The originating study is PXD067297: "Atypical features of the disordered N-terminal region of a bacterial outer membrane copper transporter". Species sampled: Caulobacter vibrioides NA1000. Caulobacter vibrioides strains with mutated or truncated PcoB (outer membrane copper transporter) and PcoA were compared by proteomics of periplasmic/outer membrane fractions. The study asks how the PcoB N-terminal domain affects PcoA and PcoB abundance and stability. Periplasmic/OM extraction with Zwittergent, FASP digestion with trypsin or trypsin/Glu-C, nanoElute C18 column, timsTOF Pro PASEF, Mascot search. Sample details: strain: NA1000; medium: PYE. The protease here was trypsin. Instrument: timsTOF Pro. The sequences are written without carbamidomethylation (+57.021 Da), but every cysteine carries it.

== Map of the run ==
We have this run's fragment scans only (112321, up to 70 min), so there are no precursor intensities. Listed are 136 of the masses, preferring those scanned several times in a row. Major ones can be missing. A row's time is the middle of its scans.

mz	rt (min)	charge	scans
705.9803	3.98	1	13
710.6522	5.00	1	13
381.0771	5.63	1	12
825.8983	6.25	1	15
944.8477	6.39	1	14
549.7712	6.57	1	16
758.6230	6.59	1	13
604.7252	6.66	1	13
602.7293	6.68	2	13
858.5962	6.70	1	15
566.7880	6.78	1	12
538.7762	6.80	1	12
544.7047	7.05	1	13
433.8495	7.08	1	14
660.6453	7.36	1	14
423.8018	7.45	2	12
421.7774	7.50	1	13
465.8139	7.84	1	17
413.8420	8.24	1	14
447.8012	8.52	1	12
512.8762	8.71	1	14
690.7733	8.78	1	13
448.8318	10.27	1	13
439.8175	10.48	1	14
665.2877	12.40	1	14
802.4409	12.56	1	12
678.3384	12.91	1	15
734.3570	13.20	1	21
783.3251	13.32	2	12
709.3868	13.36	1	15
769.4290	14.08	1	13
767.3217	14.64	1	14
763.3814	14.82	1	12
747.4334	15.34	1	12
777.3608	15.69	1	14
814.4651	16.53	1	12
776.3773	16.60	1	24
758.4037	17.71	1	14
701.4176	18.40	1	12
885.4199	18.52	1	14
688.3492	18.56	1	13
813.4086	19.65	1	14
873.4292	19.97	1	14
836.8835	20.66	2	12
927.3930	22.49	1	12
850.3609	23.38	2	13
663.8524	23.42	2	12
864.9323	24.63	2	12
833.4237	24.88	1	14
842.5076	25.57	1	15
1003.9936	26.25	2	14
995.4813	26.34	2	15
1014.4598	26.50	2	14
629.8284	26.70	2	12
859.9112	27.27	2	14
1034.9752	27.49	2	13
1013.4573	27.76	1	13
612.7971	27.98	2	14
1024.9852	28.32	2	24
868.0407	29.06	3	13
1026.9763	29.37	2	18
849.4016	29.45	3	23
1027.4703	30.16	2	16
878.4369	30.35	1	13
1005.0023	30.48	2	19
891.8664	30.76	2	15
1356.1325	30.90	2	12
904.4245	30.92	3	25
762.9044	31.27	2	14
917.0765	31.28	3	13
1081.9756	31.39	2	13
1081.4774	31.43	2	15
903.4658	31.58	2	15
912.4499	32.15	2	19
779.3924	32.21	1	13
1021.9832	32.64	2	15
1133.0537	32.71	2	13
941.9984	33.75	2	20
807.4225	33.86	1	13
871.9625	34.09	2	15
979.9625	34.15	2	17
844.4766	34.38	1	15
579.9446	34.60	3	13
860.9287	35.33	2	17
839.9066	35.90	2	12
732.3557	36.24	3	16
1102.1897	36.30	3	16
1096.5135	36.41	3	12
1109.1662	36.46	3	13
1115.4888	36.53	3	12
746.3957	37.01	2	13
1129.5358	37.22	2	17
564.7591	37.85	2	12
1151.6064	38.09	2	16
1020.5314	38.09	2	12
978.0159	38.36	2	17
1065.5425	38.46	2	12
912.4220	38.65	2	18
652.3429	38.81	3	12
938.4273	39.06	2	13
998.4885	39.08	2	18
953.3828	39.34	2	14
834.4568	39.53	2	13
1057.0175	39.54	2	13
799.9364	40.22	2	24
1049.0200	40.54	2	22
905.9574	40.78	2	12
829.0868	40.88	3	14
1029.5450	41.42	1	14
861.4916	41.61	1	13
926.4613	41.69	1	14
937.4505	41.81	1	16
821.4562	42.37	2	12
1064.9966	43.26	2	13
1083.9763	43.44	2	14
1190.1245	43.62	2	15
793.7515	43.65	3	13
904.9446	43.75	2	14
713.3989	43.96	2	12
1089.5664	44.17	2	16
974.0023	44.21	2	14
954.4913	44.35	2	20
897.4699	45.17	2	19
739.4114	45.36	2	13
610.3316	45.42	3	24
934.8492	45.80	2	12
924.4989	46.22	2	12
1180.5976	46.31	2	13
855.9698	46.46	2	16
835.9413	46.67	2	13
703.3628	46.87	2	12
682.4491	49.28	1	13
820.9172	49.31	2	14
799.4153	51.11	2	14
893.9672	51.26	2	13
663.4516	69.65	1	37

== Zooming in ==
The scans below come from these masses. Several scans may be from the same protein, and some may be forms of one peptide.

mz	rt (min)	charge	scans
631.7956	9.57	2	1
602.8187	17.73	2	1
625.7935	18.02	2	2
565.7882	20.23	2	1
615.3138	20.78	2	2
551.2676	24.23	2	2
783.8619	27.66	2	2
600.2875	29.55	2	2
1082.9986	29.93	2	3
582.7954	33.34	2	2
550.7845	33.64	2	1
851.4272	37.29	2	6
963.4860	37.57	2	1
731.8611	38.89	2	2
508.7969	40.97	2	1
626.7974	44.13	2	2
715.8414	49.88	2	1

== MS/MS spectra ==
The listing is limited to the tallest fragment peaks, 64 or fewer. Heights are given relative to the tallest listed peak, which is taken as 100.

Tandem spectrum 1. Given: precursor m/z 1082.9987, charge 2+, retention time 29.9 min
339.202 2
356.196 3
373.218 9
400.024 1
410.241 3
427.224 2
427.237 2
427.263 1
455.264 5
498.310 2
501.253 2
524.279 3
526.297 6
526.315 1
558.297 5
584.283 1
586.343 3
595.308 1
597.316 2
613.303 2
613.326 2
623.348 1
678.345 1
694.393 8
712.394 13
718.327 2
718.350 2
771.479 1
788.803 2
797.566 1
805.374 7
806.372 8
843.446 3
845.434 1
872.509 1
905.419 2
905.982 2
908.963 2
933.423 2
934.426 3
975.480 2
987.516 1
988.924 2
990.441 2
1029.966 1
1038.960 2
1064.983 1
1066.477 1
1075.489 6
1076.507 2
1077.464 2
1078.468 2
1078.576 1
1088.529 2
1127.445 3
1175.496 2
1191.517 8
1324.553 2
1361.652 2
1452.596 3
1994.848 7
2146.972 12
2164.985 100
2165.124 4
Leading candidate: AVGGGIASVMMNSGQSCNAPTR
How sure: favoured, 80%
Not ruled out: AVAGGVASVMMNSGQSCNAPTR, outside chance, 5%
More than one sequence is compatible with the scan.
Marked peaks (first sequence): 373.218 -> y3, 558.297 -> y5, 718.327 -> y6, 805.374 -> y7, 933.423 -> y8, 990.441 -> y9, 1077.464 -> y10, 1191.517 -> y11, 1994.848 -> y20, 455.264 -> b6, 526.297 -> b7, 613.326 -> b8, 712.394 -> b9, 843.446 -> b10, 1088.529 -> b12, 356.196 -> y3-NH3, 427.224 -> y4-NH3, 988.924 -> y20-H2O++, 1038.960 -> y21-NH3++, 595.308 -> b8-H2O, 694.393 -> b9-H2O, 427.263 -> a6, 2164.985 -> parent, 1078.468 -> y10 13C

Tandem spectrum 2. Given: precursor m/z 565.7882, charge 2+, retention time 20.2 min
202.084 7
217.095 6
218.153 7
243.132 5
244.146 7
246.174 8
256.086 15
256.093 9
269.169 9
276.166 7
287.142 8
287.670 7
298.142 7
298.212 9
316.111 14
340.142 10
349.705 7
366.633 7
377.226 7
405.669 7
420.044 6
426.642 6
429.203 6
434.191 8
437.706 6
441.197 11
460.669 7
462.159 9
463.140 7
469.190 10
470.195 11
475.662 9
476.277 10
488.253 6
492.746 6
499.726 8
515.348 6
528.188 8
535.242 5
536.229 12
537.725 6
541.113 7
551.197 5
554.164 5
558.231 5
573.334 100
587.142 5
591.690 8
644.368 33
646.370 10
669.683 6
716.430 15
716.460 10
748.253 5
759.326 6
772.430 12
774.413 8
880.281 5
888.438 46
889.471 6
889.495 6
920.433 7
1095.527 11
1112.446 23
Leading candidate: EIDEAPVTTR
How sure: secure, 99%
Not ruled out: none
From: Vanillate demethylase oxygenase subunit A vanA (vanA, A0A0H3CAL1)
Marked peaks: 276.166 -> y2, 476.277 -> y4, 573.334 -> y5, 644.368 -> y6, 888.438 -> y8, 243.132 -> b2, 558.231 -> b5, 492.746 -> y9-NH3++, 340.142 -> b3-H2O, 469.190 -> b4-H2O, 316.111 -> internal DEA

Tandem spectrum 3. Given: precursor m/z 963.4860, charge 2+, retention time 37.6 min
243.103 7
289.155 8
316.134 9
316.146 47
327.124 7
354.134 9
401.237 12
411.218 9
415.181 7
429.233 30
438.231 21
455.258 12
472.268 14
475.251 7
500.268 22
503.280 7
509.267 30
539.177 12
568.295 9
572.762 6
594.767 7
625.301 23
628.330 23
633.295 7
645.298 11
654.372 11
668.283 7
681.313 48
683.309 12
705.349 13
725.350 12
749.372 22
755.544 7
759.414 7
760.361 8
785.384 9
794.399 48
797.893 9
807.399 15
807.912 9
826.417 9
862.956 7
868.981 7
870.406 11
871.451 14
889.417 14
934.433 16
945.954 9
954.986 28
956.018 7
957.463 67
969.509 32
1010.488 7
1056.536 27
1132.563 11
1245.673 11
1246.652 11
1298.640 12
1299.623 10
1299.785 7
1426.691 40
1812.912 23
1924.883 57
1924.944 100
Leading candidate: SDLLAQNQVYLGDAGAYK
How sure: secure, 99%
Not ruled out: none
From: M16 family peptidase (CCNA_02661, A0A0H3CB39)
Marked peaks: 438.231 -> y4, 509.267 -> y5, 681.313 -> y7, 794.399 -> y8, 957.463 -> y9, 1056.536 -> y10, 1298.640 -> y12, 1426.691 -> y13, 749.372 -> y14++, 316.146 -> b3, 429.233 -> b4, 500.268 -> b5, 628.330 -> b6, 969.509 -> b9, 1132.563 -> b10, 705.349 -> y13-NH3++, 411.218 -> b4-H2O, 725.350 -> b7-NH3, 401.237 -> a4, 954.986 -> parent-NH3++

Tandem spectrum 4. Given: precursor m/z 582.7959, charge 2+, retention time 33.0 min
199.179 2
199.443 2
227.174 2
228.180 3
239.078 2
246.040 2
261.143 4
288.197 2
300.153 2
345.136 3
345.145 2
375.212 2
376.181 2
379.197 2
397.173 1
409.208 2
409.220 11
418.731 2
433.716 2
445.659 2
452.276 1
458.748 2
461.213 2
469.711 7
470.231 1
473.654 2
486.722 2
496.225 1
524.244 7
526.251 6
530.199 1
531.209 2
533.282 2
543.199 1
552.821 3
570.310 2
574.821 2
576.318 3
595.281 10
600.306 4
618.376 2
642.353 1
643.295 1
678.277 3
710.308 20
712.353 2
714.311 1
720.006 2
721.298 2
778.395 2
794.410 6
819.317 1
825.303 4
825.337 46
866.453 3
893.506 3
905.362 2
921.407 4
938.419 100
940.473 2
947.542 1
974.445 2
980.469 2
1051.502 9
Leading candidate: IILDDADFSR
How sure: secure, 99%
Not ruled out: none
From: Aldehyde dehydrogenase (CCNA_00424, A0A0H3C6U9)
Marked peaks: 409.220 -> y3, 524.244 -> y4, 595.281 -> y5, 710.308 -> y6, 825.337 -> y7, 938.419 -> y8, 469.711 -> y8++, 1051.502 -> y9, 526.251 -> y9++, 227.174 -> b2, 570.310 -> b5, 199.179 -> a2

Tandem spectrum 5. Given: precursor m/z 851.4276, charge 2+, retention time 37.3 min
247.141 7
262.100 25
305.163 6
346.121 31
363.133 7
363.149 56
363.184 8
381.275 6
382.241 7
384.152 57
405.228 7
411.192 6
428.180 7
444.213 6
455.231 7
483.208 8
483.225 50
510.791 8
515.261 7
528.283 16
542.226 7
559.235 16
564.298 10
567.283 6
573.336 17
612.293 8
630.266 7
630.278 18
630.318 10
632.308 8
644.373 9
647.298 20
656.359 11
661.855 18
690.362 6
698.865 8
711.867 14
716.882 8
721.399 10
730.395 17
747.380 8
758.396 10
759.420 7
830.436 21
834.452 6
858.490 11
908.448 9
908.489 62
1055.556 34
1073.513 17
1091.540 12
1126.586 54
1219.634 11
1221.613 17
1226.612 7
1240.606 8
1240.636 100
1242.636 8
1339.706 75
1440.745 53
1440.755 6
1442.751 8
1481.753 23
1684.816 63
Leading candidate: GYYVKPTVFANVTNE
How sure: secure, 99%
Not ruled out: none
From: Aldehyde dehydrogenase (CCNA_00424, A0A0H3C6U9)
Marked peaks: 262.100 -> y2, 363.149 -> y3, 647.298 -> y6, 1091.540 -> y10, 1219.634 -> y11, 1481.753 -> y13, 384.152 -> b3, 483.225 -> b4, 908.489 -> b8, 1055.556 -> b9, 528.283 -> b9++, 1126.586 -> b10, 1240.636 -> b11, 1339.706 -> b12, 1440.755 -> b13, 346.121 -> y3-NH3, 444.213 -> y4-H2O, 559.235 -> y5-NH3, 630.278 -> y6-NH3, 1073.513 -> y10-H2O, 690.362 -> b6-H2O, 711.867 -> b13-H2O++, 455.231 -> a4

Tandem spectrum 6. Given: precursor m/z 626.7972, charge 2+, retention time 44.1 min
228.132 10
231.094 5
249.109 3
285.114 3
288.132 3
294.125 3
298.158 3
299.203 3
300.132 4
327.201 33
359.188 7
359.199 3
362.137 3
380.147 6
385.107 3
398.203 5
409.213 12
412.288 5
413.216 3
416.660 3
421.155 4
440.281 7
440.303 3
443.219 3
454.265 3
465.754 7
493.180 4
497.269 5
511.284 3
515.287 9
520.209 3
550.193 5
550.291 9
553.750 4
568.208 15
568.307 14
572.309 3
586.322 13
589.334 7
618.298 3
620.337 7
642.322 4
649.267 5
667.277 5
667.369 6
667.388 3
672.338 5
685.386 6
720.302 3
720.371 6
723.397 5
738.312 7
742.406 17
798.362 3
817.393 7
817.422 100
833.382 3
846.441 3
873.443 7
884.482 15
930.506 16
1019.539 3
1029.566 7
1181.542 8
Leading candidate: AGVSSLAVGMMTE
How sure: secure, 99%
Not ruled out: none
From: M16 family peptidase (CCNA_02661, A0A0H3CB39)
Marked peaks: 249.109 -> y2, 380.147 -> y3, 568.208 -> y5, 667.277 -> y6, 738.312 -> y7, 1181.542 -> y12, 228.132 -> b3, 515.287 -> b6, 586.322 -> b7, 685.386 -> b8, 742.406 -> b9, 873.443 -> b10, 231.094 -> y2-H2O, 362.137 -> y3-H2O, 493.180 -> y4-H2O, 550.193 -> y5-H2O, 649.267 -> y6-H2O, 720.302 -> y7-H2O, 833.382 -> y8-H2O, 497.269 -> b6-H2O, 568.307 -> b7-H2O, 667.369 -> b8-H2O, 359.188 -> internal SSLA, 421.155 -> internal GMMT

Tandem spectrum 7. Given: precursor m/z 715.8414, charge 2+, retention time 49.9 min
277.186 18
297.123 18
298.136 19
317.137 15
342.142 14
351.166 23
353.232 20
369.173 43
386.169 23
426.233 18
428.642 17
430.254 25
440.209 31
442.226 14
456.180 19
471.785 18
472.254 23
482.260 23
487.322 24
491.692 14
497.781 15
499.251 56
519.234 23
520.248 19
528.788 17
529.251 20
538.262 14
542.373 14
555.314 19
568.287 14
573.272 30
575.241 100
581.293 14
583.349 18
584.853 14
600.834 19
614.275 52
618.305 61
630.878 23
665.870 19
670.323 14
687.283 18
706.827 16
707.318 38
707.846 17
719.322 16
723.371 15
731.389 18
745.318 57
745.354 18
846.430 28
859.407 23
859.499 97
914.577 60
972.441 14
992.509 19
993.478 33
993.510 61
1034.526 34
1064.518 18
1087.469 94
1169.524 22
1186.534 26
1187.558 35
Leading candidate: LMVDNLMDLTHE
How sure: probable, 90%
Not ruled out: none
From: Vanillate demethylase oxygenase subunit A vanA (vanA, A0A0H3CAL1)
Marked peaks: 386.169 -> y3, 499.251 -> y4, 614.275 -> y5, 745.318 -> y6, 972.441 -> y8, 1087.469 -> y9, 1186.534 -> y10, 573.272 -> b5, 1169.524 -> y10-NH3, 706.827 -> parent-H2O++, 707.318 -> parent-NH3++, 442.226 -> internal VDNL

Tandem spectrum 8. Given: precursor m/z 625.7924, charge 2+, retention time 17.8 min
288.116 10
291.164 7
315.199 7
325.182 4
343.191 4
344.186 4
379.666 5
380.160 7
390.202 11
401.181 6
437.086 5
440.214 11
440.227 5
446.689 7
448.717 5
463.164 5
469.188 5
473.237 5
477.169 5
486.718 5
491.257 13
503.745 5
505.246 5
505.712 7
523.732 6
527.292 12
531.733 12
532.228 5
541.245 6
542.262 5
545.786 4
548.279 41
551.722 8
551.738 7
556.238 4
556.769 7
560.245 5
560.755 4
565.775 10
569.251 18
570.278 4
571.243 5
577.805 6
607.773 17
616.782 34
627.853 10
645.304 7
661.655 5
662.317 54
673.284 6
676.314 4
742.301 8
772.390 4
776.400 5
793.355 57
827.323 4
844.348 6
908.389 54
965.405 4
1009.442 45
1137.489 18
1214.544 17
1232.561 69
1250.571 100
Leading candidate: LGATDMNGTTNR
How sure: secure, 99%
Not ruled out: none
From: M16 family peptidase (CCNA_02661, A0A0H3CB39)
Marked peaks: 390.202 -> y3, 491.257 -> y4, 548.279 -> y5, 662.317 -> y6, 793.355 -> y7, 908.389 -> y8, 1009.442 -> y9, 1137.489 -> y11, 569.251 -> y11++, 343.191 -> b4, 473.237 -> y4-H2O, 645.304 -> y6-NH3, 531.733 -> y10-H2O++, 532.228 -> y10-NH3++, 560.245 -> y11-H2O++, 325.182 -> b4-H2O, 440.214 -> b5-H2O, 844.348 -> b9-NH3, 616.782 -> parent-H2O++, 1250.571 -> parent, 288.116 -> internal ATD

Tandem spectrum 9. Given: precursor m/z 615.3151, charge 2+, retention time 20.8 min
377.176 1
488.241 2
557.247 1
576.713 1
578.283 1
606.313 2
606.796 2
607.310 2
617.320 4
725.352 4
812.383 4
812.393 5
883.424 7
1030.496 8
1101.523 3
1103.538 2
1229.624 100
Leading candidate: KAFASFSQTSR
How sure: secure, 99%
Not ruled out: none
From: Aldehyde dehydrogenase (CCNA_00424, A0A0H3C6U9)
Marked peaks: 578.283 -> y5, 725.352 -> y6, 812.393 -> y7, 883.424 -> y8, 1030.496 -> y9, 1101.523 -> y10, 488.241 -> b5-NH3, 606.313 -> parent-H2O++, 606.796 -> parent-NH3++, 1229.624 -> parent

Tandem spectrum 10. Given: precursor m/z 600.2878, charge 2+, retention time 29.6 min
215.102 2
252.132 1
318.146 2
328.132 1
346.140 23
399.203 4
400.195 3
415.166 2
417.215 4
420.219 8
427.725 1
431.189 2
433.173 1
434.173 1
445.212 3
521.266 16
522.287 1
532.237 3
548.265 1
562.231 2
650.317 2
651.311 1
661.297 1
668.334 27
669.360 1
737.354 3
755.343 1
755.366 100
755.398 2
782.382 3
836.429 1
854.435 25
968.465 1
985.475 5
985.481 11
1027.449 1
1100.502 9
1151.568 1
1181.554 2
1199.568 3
Leading candidate: VDMVSFTGSTR
How sure: secure, 99%
Not ruled out: none
From: Aldehyde dehydrogenase (CCNA_00424, A0A0H3C6U9)
Marked peaks: 420.219 -> y4, 521.266 -> y5, 668.334 -> y6, 755.366 -> y7, 854.435 -> y8, 427.725 -> y8++, 985.475 -> y9, 1100.502 -> y10, 215.102 -> b2, 346.140 -> b3, 445.212 -> b4, 532.237 -> b5, 252.132 -> y5-H2O++, 651.311 -> y6-NH3, 737.354 -> y7-H2O, 836.429 -> y8-H2O, 328.132 -> b3-H2O, 661.297 -> b6-H2O, 318.146 -> a3, 417.215 -> a4, 1199.568 -> parent, 433.173 -> internal DMVS

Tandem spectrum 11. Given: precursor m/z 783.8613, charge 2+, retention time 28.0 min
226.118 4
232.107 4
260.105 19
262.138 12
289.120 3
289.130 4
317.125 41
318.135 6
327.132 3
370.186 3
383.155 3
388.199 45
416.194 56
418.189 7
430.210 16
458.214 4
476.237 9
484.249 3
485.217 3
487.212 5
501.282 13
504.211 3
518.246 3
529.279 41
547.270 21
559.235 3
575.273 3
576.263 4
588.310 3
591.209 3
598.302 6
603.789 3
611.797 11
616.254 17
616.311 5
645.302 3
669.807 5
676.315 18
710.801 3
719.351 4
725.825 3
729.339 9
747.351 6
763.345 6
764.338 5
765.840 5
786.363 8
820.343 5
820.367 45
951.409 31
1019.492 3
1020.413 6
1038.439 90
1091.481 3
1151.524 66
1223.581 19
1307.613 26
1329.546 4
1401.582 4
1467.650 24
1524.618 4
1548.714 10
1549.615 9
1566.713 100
Leading candidate: VCGVISMGSEADVDK
How sure: secure, 99%
Not ruled out: none
From: Aldehyde dehydrogenase (CCNA_00424, A0A0H3C6U9)
Marked peaks: 262.138 -> y2, 476.237 -> y4, 547.270 -> y5, 676.315 -> y6, 763.345 -> y7, 820.367 -> y8, 951.409 -> y9, 1038.439 -> y10, 1151.524 -> y11, 576.263 -> y11++, 1307.613 -> y13, 1467.650 -> y14, 260.105 -> b2, 317.125 -> b3, 416.194 -> b4, 529.279 -> b5, 616.311 -> b6, 747.351 -> b7, 1091.481 -> b11, 645.302 -> y13-H2O++, 598.302 -> b6-H2O, 729.339 -> b7-H2O, 786.363 -> b8-H2O, 232.107 -> a2, 289.130 -> a3, 388.199 -> a4, 501.282 -> a5, 1566.713 -> parent, 430.210 -> internal CGVI

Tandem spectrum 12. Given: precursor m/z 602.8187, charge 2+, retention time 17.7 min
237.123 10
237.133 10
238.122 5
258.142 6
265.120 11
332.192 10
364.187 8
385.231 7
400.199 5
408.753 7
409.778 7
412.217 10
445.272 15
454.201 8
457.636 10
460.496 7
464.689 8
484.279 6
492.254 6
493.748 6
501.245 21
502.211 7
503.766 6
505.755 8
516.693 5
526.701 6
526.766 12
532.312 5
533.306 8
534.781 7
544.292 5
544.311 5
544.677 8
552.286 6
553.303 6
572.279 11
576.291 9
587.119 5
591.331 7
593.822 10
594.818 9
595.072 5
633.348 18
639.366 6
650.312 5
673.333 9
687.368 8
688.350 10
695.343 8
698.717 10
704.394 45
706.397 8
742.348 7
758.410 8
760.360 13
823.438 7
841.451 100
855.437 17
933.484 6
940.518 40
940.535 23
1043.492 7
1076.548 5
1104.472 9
Leading candidate: TYVHATSIGQK
How sure: secure, 99%
Not ruled out: none
From: Vanillate demethylase oxygenase subunit A vanA (vanA, A0A0H3CAL1)
Marked peaks: 332.192 -> y3, 445.272 -> y4, 532.312 -> y5, 633.348 -> y6, 704.394 -> y7, 841.451 -> y8, 940.518 -> y9, 552.286 -> y10++, 265.120 -> b2, 364.187 -> b3, 501.245 -> b4, 572.279 -> b5, 673.333 -> b6, 760.360 -> b7, 258.142 -> y2-NH3, 687.368 -> y7-NH3, 823.438 -> y8-H2O, 412.217 -> y8-H2O++, 742.348 -> b7-H2O, 855.437 -> b8-H2O, 237.123 -> a2, 593.822 -> parent-H2O++, 237.133 -> internal VH, 400.199 -> internal YVH

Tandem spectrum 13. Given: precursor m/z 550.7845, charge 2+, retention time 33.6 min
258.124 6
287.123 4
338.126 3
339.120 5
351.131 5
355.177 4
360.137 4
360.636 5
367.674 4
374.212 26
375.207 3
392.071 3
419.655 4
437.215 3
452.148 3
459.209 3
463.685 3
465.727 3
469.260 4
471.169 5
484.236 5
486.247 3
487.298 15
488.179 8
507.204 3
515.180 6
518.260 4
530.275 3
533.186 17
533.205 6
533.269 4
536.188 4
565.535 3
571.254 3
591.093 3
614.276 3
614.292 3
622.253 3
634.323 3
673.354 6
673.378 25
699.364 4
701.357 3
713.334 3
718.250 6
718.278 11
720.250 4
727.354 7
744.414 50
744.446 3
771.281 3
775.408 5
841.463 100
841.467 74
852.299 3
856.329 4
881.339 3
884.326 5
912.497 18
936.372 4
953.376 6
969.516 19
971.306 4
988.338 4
Leading candidate: MGAPAWLAQR
How sure: secure, 99%
Not ruled out: none
From: Aldehyde dehydrogenase (CCNA_00424, A0A0H3C6U9)
Marked peaks: 374.212 -> y3, 487.298 -> y4, 673.378 -> y5, 744.414 -> y6, 841.467 -> y7, 912.497 -> y8, 969.516 -> y9, 614.276 -> b6, 727.354 -> b7, 699.364 -> a7, 258.124 -> internal AW, 355.177 -> internal PAW

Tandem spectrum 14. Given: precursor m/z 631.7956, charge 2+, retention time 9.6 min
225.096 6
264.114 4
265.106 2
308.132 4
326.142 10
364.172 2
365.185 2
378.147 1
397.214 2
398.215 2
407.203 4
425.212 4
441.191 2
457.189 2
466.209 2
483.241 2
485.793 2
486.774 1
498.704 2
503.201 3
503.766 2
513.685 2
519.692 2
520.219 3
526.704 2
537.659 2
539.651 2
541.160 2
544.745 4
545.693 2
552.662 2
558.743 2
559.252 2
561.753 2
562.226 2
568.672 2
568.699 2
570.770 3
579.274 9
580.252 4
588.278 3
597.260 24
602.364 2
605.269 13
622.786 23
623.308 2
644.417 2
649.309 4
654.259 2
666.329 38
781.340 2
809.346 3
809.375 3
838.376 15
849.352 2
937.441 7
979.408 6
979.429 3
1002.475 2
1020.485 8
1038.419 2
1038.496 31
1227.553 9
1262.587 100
Leading candidate: SHTVGDPNGNHK
How sure: secure, 99%
Not ruled out: none
From: Aldehyde dehydrogenase (CCNA_00424, A0A0H3C6U9)
Marked peaks: 398.215 -> y3, 666.329 -> y6, 838.376 -> y8, 937.441 -> y9, 1038.496 -> y10, 588.278 -> y11++, 225.096 -> b2, 326.142 -> b3, 425.212 -> b4, 597.260 -> b6, 979.429 -> b10, 558.743 -> b11++, 649.309 -> y6-NH3, 1020.485 -> y10-H2O, 579.274 -> y11-H2O++, 308.132 -> b3-H2O, 407.203 -> b4-H2O, 622.786 -> parent-H2O++, 1262.587 -> parent

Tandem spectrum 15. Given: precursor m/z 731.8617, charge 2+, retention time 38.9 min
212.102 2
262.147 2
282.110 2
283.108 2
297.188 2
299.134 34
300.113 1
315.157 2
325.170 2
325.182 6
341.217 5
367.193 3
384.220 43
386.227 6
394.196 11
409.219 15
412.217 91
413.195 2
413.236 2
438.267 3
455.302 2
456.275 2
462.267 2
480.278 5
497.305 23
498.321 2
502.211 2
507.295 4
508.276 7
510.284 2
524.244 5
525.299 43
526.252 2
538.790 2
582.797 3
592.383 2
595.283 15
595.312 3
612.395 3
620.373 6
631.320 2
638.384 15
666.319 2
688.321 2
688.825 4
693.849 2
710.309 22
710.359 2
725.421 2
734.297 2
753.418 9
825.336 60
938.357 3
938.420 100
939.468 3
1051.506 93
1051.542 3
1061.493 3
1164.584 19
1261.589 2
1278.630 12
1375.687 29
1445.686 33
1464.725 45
Relative to scan 4, the neutral mass is about 298.13 Da heavier. Shared peaks include scan 4's y3, y4, y5, y6, y7, y8, y9 and y9++. Moved by the same mass: that scan's b2 to 525.299 (b5 here).
Leading candidate: SPNIILDDADFSR
How sure: secure, 99%
Not ruled out: none
From: Aldehyde dehydrogenase (CCNA_00424, A0A0H3C6U9)
Marked peaks: 262.147 -> y2, 409.219 -> y3, 524.244 -> y4, 595.283 -> y5, 710.309 -> y6, 825.336 -> y7, 938.420 -> y8, 1051.506 -> y9, 526.252 -> y9++, 1164.584 -> y10, 582.797 -> y10++, 1278.630 -> y11, 1375.687 -> y12, 299.134 -> b3, 412.217 -> b4, 525.299 -> b5, 638.384 -> b6, 753.418 -> b7, 939.468 -> b9, 1261.589 -> y11-NH3, 282.110 -> b3-NH3, 507.295 -> b5-H2O, 508.276 -> b5-NH3, 620.373 -> b6-H2O, 384.220 -> a4, 497.305 -> a5, 725.421 -> a7, 212.102 -> internal PN, 341.217 -> internal NII, 438.267 -> internal PNII

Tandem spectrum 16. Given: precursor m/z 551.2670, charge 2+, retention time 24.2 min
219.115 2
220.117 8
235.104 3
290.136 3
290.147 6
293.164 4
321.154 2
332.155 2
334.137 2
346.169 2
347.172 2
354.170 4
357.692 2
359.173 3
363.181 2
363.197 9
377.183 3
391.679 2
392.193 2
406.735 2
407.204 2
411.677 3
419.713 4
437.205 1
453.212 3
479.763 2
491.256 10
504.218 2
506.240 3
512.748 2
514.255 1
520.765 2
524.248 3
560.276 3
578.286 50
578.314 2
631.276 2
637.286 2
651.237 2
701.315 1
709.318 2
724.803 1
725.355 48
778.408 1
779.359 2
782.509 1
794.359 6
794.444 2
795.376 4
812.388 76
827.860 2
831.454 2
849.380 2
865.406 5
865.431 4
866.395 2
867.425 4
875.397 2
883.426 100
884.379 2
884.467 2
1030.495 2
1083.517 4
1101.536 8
Against scan 9, the neutral mass is about 128.10 Da lighter. Shared peaks include that scan's y5, y6, y7, y8 and y9.
Leading candidate: AFASFSQTSR
How sure: secure, 99%
Not ruled out: none
From: Aldehyde dehydrogenase (CCNA_00424, A0A0H3C6U9)
Marked peaks: 363.197 -> y3, 491.256 -> y4, 578.286 -> y5, 725.355 -> y6, 363.181 -> y6++, 812.388 -> y7, 883.426 -> y8, 1030.495 -> y9, 219.115 -> b2, 290.147 -> b3, 377.183 -> b4, 524.248 -> b5, 346.169 -> y3-NH3, 560.276 -> y5-H2O, 865.406 -> y8-H2O, 866.395 -> y8-NH3, 359.173 -> b4-H2O, 506.240 -> b5-H2O, 1101.536 -> parent, 453.212 -> internal FASF

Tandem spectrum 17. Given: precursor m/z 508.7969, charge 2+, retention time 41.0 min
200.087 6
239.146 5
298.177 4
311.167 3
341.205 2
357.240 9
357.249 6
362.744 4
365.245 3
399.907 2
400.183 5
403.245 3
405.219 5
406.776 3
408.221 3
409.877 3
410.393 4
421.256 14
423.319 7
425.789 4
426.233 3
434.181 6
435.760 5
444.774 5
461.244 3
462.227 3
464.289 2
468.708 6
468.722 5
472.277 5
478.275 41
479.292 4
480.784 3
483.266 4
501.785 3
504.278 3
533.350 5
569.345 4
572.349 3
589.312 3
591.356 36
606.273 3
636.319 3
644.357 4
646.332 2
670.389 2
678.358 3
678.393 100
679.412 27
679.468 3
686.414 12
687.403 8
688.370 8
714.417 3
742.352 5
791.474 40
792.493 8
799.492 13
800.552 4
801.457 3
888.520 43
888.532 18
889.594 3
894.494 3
Leading candidate: GAPLSLGFVR
How sure: secure, 99%
Not ruled out: none
From: Vanillate demethylase oxygenase subunit A vanA (vanA, A0A0H3CAL1)
Marked peaks: 421.256 -> y3, 478.275 -> y4, 591.356 -> y5, 678.393 -> y6, 791.474 -> y7, 888.532 -> y8, 444.774 -> y8++, 426.233 -> b5, 403.245 -> y3-H2O, 461.244 -> y4-NH3, 435.760 -> y8-H2O++, 408.221 -> b5-H2O, 298.177 -> internal PLS

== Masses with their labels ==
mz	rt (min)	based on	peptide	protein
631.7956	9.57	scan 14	SHTVGDPNGNHK	Aldehyde dehydrogenase (A0A0H3C6U9)
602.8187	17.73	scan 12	TYVHATSIGQK	vanA
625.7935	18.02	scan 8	LGATDMNGTTNR	M16 family peptidase (A0A0H3CB39)
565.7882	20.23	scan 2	EIDEAPVTTR	vanA
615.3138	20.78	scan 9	KAFASFSQTSR	Aldehyde dehydrogenase (A0A0H3C6U9)
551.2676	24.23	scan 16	AFASFSQTSR	Aldehyde dehydrogenase (A0A0H3C6U9)
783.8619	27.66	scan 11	VCGVISMGSEADVDK	Aldehyde dehydrogenase (A0A0H3C6U9)
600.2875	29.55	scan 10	VDMVSFTGSTR	Aldehyde dehydrogenase (A0A0H3C6U9)
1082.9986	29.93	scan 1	AVGGGIASVMMNSGQSCNAPTR (uncertain)	-
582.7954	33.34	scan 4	IILDDADFSR	Aldehyde dehydrogenase (A0A0H3C6U9)
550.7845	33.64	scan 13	MGAPAWLAQR	Aldehyde dehydrogenase (A0A0H3C6U9)
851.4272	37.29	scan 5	GYYVKPTVFANVTNE	Aldehyde dehydrogenase (A0A0H3C6U9)
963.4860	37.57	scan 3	SDLLAQNQVYLGDAGAYK	M16 family peptidase (A0A0H3CB39)
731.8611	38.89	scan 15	SPNIILDDADFSR	Aldehyde dehydrogenase (A0A0H3C6U9)
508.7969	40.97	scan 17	GAPLSLGFVR	vanA
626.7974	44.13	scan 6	AGVSSLAVGMMTE	M16 family peptidase (A0A0H3CB39)
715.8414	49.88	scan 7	LMVDNLMDLTHE	vanA

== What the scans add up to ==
- Scans 2, 7, 12 and 17: 4 peptides of Vanillate demethylase oxygenase subunit A vanA (vanA, A0A0H3CAL1). These scans cover residues 61-70 and 156-188 of its 358 residues.
- Scans 3, 6 and 8: 3 peptides of M16 family peptidase (CCNA_02661, A0A0H3CB39). These scans cover residues 129-140, 423-440 and 543-555 of its 935 residues.
- Scans 4, 5, 9, 10, 11, 13, 14, 15 and 16: 9 peptides of Aldehyde dehydrogenase (CCNA_00424, A0A0H3C6U9). These scans cover residues 32-46, 53-63, 92-101, 216-226, 250-262, 305-316 and 357-371 of its 479 residues.